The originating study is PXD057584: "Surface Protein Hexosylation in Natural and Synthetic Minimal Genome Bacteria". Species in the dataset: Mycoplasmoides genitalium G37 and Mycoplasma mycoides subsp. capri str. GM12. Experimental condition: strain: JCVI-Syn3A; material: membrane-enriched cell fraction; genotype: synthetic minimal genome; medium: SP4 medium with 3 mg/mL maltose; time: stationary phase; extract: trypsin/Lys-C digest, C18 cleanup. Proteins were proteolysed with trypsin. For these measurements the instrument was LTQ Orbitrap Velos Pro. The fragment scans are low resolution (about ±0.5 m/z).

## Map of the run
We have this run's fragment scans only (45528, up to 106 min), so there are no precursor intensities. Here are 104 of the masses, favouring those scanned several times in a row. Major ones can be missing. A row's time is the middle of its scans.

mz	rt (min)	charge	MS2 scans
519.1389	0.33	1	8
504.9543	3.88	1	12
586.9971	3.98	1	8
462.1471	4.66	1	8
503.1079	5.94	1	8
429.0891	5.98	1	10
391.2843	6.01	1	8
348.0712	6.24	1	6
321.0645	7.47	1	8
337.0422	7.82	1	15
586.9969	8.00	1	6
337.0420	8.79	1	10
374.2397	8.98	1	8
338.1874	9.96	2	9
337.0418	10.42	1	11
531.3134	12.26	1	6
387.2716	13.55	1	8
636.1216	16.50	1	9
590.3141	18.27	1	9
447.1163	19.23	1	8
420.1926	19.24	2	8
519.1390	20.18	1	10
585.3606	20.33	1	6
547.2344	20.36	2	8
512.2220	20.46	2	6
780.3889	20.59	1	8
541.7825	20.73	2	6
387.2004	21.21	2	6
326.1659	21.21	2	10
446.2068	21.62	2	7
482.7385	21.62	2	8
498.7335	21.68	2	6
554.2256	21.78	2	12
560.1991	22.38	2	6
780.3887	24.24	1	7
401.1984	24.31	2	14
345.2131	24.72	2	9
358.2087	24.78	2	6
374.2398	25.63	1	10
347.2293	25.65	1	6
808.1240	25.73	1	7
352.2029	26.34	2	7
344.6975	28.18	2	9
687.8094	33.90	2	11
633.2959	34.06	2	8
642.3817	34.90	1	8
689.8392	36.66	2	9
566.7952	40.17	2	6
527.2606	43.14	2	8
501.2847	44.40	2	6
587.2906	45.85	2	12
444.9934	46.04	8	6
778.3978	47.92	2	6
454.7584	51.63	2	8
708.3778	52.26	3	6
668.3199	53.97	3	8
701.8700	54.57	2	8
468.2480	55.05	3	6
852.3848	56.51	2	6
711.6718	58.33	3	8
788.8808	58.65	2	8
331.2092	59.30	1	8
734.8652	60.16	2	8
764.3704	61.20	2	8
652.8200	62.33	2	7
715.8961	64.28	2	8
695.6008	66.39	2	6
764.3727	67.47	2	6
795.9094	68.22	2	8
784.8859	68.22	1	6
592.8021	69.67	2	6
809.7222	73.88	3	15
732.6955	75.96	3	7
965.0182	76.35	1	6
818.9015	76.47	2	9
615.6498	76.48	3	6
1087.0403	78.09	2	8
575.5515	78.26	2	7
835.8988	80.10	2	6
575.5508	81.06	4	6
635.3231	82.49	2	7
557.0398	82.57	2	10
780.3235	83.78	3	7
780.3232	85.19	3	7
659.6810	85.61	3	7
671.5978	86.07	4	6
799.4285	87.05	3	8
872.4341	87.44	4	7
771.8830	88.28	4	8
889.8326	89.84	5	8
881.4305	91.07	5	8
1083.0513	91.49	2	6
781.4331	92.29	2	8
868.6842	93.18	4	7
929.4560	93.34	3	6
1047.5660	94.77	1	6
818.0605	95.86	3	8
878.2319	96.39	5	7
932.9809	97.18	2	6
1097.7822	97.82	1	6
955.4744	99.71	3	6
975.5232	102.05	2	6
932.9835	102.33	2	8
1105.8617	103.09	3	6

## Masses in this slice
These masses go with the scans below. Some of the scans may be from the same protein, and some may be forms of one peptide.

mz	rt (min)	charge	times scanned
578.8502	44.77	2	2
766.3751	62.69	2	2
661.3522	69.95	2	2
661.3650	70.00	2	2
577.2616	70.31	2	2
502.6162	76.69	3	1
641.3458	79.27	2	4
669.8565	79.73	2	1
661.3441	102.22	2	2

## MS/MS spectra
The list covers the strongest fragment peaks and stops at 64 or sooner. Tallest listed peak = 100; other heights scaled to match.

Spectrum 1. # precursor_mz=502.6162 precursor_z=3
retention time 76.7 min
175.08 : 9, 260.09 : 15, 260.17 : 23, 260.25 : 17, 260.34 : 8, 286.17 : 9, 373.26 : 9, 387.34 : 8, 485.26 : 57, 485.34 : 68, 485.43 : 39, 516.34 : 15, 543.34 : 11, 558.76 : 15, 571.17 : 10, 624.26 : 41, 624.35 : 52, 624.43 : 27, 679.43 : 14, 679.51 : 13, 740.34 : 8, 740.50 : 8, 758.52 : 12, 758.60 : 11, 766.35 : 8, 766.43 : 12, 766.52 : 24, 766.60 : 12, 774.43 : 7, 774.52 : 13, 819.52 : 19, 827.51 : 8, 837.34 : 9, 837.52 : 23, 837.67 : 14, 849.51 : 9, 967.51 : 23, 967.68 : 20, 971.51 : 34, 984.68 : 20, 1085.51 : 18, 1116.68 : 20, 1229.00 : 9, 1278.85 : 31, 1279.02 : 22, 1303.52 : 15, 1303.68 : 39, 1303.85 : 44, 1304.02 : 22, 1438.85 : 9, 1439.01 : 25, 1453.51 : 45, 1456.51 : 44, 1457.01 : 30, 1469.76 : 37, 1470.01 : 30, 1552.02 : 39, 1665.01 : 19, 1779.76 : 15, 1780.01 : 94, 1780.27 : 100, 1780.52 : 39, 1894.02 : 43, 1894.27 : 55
Interpreted peaks:
- 766.52: y(6)
- 837.52: y(7)
- 516.34: y(4)
- 679.43: y(5)
- 175.08: y(1)
- 387.34: y(3)
- 740.34: b(8)
- 827.51: b(9)
Best candidate: IANTVGIASYEVLR (leaning)

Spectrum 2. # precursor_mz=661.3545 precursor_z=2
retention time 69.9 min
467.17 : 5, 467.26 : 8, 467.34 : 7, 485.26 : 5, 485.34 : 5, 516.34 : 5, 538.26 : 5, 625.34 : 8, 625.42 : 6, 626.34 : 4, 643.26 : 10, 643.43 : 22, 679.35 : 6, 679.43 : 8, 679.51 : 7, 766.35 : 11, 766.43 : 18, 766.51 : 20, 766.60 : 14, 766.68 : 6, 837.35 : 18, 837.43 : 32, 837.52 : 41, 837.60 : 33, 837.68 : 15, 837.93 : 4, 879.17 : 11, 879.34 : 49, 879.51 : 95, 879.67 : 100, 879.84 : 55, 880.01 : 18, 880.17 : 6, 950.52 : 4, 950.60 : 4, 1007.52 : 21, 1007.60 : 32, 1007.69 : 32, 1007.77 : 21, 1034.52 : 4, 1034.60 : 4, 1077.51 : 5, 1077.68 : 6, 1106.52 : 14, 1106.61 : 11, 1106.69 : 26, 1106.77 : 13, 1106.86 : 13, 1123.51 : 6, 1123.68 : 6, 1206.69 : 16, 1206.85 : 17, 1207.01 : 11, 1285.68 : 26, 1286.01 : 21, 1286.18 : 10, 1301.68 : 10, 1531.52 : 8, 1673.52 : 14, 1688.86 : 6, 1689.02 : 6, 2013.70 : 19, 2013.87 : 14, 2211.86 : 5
Interpreted peaks:
- 837.52: y(7)
- 1007.60: y(9)
- 1106.69: y(10)
- 643.43: b(7)
- 766.51: y(6)
- 679.43: y(5)
- 467.26: b(5)-H2O
- 625.34: b(7)-H2O
- 538.26: b(6)-H2O
- 485.34: b(5)
- 516.34: y(4)
- 950.60: y(8)
- 1034.60: b(10)
Best candidate: NTVGIASYEVLR (fairly confident)

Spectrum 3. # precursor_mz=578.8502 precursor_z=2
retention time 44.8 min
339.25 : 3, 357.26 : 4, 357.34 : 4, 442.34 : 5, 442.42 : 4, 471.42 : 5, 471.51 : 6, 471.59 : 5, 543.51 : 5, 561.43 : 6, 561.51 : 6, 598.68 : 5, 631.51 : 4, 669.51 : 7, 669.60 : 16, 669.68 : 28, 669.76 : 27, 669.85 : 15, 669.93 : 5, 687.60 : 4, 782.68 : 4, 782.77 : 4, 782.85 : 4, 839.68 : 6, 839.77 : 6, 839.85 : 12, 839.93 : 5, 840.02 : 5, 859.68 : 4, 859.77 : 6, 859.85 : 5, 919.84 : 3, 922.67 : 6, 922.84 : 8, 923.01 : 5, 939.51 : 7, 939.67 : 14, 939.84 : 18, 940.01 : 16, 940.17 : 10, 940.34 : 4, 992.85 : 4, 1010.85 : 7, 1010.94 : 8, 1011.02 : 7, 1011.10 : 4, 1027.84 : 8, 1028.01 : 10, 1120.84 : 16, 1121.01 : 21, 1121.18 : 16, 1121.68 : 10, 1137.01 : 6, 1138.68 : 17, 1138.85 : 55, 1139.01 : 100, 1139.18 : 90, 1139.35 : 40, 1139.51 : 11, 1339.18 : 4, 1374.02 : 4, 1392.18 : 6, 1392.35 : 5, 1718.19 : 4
Interpreted peaks:
- 669.68: y(6)
- 839.85: y(8)
- 1028.01: y(10)
- 922.84: y(9)-H2O
- 598.68: y(5)
- 357.26: b(4)-H2O
- 782.77: y(7)
- 687.60: b(7)
- 992.85: b(10)-H2O
Best candidate: ESTGIAKPILK (fairly confident)

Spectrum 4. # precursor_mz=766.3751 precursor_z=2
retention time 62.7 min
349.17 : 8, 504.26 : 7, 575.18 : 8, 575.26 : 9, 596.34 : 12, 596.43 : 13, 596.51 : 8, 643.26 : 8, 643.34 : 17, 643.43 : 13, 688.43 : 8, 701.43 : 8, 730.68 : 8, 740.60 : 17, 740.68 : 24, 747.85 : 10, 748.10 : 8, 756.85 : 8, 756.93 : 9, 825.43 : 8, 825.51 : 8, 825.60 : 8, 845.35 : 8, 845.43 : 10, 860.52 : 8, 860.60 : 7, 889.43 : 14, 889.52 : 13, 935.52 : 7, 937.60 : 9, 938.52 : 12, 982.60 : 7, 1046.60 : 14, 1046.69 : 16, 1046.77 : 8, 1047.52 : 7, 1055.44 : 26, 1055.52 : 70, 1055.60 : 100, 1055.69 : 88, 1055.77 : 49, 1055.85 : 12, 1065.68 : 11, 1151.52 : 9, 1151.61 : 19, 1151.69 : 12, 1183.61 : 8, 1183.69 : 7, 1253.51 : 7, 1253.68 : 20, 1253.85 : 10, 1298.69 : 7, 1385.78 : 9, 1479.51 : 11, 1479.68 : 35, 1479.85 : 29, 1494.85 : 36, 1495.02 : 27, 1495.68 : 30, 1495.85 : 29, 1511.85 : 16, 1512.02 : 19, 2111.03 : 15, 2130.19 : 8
Interpreted peaks:
- 1055.60: y(9)
- 1151.61: b(10)
- 643.34: y(5)
- 889.43: b(8)
- 845.43: y(7)
- 1385.78: b(12)
- 1183.61: y(10)
- 349.17: b(3)
- 1298.69: b(11)
Best candidate: YGQKPISDFDFSK (fairly confident)

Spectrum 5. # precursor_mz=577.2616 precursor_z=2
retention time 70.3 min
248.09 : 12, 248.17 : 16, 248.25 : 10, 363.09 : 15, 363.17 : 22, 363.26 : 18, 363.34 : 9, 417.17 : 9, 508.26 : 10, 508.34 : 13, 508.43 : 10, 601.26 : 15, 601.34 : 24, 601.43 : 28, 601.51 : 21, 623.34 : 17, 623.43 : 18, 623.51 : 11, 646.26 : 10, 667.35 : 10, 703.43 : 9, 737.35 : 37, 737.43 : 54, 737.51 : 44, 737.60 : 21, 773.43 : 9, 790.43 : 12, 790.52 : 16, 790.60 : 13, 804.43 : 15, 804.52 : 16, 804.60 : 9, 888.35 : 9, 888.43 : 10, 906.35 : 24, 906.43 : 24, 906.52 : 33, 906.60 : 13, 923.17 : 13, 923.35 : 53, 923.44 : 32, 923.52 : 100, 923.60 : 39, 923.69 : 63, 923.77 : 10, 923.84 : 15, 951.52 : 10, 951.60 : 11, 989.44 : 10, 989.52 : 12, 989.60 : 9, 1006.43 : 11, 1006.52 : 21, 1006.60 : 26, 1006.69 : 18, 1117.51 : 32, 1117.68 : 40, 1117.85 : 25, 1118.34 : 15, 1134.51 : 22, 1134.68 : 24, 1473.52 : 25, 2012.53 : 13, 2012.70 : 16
Interpreted peaks:
- 923.52: y(7)
- 737.43: y(6)
- 906.52: b(7)
- 623.43: y(5)
- 248.17: y(2)
- 508.34: y(4)
- 989.52: b(8)-H2O
- 646.26: b(5)
- 888.43: b(7)-H2O
- 417.17: b(3)
Best candidate: DDWNDFITK (fairly confident)

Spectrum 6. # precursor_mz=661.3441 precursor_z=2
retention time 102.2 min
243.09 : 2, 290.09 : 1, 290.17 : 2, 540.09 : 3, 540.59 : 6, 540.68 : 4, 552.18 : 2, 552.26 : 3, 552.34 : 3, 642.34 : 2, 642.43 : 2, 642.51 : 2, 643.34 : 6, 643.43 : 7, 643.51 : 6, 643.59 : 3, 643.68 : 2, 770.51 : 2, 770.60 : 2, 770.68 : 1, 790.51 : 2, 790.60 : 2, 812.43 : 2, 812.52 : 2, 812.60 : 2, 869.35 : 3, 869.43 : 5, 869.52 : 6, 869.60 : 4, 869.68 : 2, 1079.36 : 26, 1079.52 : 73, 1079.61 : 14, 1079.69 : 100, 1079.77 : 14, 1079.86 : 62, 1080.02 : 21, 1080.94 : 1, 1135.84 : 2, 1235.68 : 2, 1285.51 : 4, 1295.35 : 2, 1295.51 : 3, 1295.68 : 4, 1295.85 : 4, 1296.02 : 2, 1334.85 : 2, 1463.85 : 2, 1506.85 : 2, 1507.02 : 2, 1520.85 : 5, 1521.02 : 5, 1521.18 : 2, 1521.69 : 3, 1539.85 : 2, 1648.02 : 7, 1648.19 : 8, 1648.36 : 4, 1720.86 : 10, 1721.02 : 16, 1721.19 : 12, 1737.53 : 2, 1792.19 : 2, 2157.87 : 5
Interpreted peaks:
- 1079.69: y(9)
- 540.59: y(9)(2+)
- 869.52: y(7)
- 552.26: y(4)
- 812.52: y(6)
- 770.51: b(7)
- 290.17: y(2)
Best candidate: IEPLGFIFDDR (doubtful)

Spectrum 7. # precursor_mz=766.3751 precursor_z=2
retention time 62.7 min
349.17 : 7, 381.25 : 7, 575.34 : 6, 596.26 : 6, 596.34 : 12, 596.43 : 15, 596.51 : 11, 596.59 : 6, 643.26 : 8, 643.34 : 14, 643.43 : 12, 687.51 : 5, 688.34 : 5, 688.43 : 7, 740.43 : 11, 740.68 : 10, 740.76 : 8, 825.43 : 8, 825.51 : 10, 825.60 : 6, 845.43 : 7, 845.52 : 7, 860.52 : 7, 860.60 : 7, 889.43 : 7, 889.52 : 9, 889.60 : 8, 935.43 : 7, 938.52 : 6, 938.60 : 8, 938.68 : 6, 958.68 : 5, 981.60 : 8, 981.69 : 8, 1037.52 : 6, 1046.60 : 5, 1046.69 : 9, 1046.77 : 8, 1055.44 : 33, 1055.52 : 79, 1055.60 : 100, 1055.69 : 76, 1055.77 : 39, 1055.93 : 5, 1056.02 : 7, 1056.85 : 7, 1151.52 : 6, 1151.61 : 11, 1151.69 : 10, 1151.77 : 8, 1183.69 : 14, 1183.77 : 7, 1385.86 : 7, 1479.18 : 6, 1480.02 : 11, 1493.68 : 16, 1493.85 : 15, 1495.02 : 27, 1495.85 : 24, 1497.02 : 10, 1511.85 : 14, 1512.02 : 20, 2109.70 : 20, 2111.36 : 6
The same precursor as scan 4 and at about the same time. Recurring here: that scan's b(3), b(8), b(10), b(12), y(5), y(7), y(9) and y(10).
Interpreted peaks:
- 1055.60: y(9)
- 1183.69: y(10)
- 643.34: y(5)
- 1151.61: b(10)
- 740.43: y(6)-H2O
- 889.52: b(8)
- 349.17: b(3)
- 845.43: y(7)
- 381.25: y(3)
- 1385.86: b(12)
- 1037.52: y(9)-H2O
- 958.68: y(8)
- 687.51: b(6)
Best candidate: YGQKPISDFDFSK (confident)

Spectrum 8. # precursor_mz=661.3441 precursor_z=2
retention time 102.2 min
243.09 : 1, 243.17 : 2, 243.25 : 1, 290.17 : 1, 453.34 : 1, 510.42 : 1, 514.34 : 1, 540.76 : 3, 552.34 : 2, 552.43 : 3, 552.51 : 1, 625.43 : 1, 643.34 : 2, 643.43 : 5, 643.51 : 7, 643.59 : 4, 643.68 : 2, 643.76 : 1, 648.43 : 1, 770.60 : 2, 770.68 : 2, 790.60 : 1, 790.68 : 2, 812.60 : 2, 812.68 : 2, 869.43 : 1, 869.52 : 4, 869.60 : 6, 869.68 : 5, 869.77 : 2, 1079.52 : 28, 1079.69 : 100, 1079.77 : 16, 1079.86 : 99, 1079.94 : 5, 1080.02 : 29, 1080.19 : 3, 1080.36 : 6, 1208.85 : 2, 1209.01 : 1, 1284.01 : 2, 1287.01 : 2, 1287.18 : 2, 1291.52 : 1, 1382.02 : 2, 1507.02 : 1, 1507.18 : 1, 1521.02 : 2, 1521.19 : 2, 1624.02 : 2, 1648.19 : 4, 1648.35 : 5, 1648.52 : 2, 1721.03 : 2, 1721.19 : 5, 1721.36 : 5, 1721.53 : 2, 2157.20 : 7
Interpreted peaks:
- 1079.69: y(9)
- 869.60: y(7)
- 540.76: y(9)(2+)
- 552.43: y(4)
- 1208.85: y(10)
- 812.60: y(6)
- 770.68: b(7)
Best candidate: IEPLGFIFDDR (leaning)

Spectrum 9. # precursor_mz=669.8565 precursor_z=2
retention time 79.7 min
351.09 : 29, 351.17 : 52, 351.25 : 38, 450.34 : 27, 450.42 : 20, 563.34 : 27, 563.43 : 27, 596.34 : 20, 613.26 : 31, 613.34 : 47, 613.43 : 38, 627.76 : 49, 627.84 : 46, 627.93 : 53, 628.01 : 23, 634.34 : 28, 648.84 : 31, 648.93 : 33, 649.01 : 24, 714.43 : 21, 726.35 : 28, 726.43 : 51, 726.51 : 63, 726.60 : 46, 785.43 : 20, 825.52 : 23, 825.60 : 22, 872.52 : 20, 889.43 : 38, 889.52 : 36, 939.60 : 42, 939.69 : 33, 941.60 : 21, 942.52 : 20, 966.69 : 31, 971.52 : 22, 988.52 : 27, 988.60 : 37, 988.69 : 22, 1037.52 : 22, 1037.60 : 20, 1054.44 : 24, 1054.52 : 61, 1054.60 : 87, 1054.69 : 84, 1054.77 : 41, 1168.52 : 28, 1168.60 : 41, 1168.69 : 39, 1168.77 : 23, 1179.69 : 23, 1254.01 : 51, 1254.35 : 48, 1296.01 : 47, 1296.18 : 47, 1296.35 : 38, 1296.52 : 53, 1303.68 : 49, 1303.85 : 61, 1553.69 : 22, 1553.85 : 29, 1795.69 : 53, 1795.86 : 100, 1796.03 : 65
Interpreted peaks:
- 1054.60: y(9)
- 726.51: y(6)
- 351.17: y(3)
- 613.34: b(5)
- 939.60: y(8)
- 1168.60: y(10)
- 889.43: b(7)
- 988.60: b(8)
- 450.34: y(4)
- 563.43: y(5)
- 825.52: y(7)
- 1037.52: y(9)-NH3
- 971.52: b(8)-NH3
- 872.52: b(7)-NH3
- 596.34: b(5)-NH3
Best candidate: [+57.0215]-INDNVYLVFGK (leaning)

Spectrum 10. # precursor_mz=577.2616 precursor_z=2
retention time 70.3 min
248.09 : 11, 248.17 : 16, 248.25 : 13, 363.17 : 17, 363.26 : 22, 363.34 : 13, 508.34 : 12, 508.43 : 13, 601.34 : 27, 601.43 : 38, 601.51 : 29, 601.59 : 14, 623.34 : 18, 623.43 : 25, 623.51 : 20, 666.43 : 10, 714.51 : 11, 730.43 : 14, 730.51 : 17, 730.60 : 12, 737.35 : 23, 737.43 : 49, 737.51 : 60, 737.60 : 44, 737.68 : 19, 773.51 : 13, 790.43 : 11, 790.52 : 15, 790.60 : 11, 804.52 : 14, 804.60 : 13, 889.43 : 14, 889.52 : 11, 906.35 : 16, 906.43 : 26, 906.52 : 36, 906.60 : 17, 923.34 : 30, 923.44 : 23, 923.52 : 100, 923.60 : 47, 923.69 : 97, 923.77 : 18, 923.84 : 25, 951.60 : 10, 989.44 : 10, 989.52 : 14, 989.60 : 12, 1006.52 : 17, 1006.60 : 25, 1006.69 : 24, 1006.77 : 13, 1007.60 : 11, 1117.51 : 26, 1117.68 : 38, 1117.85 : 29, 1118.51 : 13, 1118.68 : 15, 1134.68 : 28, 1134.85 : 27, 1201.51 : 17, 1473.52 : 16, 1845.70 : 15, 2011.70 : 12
Same precursor as scan 5 and at about the same time. Recurring here: that scan's b(7), y(2), y(4), y(5), y(6) and y(7).
Interpreted peaks:
- 923.52: y(7)
- 737.51: y(6)
- 906.52: b(7)
- 623.43: y(5)
- 248.17: y(2)
- 889.43: b(7)-NH3
- 989.52: b(8)-H2O
- 508.43: y(4)
Best candidate: DDWNDFITK (fairly confident)

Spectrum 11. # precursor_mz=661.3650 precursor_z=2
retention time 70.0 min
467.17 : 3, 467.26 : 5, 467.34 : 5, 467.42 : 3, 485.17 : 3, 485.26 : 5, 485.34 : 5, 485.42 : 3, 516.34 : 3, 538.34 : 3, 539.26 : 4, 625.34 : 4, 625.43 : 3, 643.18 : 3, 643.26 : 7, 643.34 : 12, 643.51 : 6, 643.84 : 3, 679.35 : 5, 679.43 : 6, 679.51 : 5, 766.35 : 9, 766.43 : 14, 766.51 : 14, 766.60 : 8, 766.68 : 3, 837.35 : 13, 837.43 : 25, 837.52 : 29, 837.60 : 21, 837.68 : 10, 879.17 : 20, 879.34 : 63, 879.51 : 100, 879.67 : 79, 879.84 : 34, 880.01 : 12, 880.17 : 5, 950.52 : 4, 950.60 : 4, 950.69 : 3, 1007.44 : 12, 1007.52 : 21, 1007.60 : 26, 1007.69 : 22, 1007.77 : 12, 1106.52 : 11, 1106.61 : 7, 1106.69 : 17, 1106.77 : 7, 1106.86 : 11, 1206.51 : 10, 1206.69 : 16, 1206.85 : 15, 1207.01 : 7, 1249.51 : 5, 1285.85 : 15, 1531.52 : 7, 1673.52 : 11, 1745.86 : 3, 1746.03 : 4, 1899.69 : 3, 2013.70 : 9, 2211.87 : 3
Same precursor as scan 2 and at about the same time. The peaks in common include that scan's b(7), y(4), y(5), y(6), y(7), y(8), y(9) and y(10).
Interpreted peaks:
- 837.52: y(7)
- 1007.60: y(9)
- 1106.69: y(10)
- 766.43: y(6)
- 643.34: b(7)
- 679.43: y(5)
- 467.34: b(5)-H2O
- 485.26: b(5)
- 950.60: y(8)
- 625.34: b(7)-H2O
- 539.26: b(6)-NH3
- 538.34: b(6)-H2O
- 516.34: y(4)
Best candidate: NTVGIASYEVLR (fairly confident)

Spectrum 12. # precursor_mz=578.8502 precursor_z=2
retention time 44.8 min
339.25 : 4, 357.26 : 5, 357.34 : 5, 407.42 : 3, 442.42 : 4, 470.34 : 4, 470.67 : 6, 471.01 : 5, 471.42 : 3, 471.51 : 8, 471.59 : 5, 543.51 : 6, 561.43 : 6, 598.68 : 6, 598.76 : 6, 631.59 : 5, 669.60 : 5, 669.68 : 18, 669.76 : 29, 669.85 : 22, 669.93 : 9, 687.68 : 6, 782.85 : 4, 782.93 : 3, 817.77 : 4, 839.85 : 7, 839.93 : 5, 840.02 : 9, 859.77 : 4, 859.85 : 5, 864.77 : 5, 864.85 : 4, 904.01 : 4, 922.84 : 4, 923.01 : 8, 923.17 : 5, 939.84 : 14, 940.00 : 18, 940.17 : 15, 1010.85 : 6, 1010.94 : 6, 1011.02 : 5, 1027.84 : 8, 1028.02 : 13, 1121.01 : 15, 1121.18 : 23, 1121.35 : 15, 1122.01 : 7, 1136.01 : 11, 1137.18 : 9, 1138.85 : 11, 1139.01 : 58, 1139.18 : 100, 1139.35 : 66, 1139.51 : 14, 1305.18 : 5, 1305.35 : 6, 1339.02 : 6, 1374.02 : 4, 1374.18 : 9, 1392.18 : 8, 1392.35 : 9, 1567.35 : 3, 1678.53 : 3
Same precursor as scan 3 and at about the same time. Recurring here: scan 3's b(7), y(5), y(6), y(7), y(8) and y(10).
Interpreted peaks:
- 669.76: y(6)
- 1028.02: y(10)
- 840.02: y(8)
- 923.01: y(9)-H2O
- 598.68: y(5)
- 687.68: b(7)
- 470.67: y(4)
- 357.34: b(4)-H2O
- 782.85: y(7)
Best candidate: ESTGIAKPILK (fairly confident)

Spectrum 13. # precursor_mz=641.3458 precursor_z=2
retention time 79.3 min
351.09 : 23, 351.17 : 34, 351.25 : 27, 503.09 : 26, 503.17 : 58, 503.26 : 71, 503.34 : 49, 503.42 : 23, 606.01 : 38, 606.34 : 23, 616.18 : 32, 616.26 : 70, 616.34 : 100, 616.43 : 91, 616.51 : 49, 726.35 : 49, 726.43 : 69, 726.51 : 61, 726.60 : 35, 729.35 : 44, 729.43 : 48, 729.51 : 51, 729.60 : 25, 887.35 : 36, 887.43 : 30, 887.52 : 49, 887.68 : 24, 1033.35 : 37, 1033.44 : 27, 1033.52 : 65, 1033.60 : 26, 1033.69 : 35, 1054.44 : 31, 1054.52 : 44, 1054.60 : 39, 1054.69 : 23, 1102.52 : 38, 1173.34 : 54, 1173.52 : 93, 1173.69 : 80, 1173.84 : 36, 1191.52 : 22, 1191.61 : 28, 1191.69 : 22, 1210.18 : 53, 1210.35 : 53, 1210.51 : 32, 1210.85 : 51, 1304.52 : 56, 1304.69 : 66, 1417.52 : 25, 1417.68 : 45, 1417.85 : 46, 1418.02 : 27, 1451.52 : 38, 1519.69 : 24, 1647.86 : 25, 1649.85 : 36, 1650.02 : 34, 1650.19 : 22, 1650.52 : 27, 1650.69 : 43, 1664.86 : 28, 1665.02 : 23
Interpreted peaks:
- 726.43: y(6)
- 1054.52: y(9)
- 351.17: y(3)
Best candidate: INDNVYLVFGK (fairly confident)

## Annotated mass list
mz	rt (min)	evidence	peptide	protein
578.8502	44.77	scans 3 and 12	ESTGIAKPILK	Putative tRNA (cytidine(34)-2'-O)-methyltransferase (A0AAE2EJ41)
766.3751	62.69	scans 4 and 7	YGQKPISDFDFSK	Putative tRNA (cytidine(34)-2'-O)-methyltransferase (A0AAE2EJ41)
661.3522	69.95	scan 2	NTVGIASYEVLR	Putative tRNA (cytidine(34)-2'-O)-methyltransferase (A0AAE2EJ41)
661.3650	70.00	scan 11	NTVGIASYEVLR	Putative tRNA (cytidine(34)-2'-O)-methyltransferase (A0AAE2EJ41)
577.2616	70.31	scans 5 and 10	DDWNDFITK	Putative tRNA (cytidine(34)-2'-O)-methyltransferase (A0AAE2EJ41)
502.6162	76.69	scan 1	IANTVGIASYEVLR (uncertain)	Putative tRNA (cytidine(34)-2'-O)-methyltransferase (A0AAE2EJ41), if the peptide is right
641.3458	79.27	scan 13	INDNVYLVFGK	Putative tRNA (cytidine(34)-2'-O)-methyltransferase (A0AAE2EJ41)
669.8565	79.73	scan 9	[+57.0215]-INDNVYLVFGK (uncertain)	Putative tRNA (cytidine(34)-2'-O)-methyltransferase (A0AAE2EJ41), if the peptide is right
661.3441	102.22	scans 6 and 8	IEPLGFIFDDR (uncertain)	Putative tRNA (cytidine(34)-2'-O)-methyltransferase (A0AAE2EJ41), if the peptide is right

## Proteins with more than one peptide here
- Scans 2, 3, 4, 5, 7, 10, 11, 12 and 13: 5 peptides of Putative tRNA (cytidine(34)-2'-O)-methyltransferase (TS59_0677, A0AAE2EJ41, Mycoplasma mycoides). These scans cover residues 65-73, 85-119 and 141-152 of its 181 residues. Scans 1, 6, 8 and 9 may belong here too.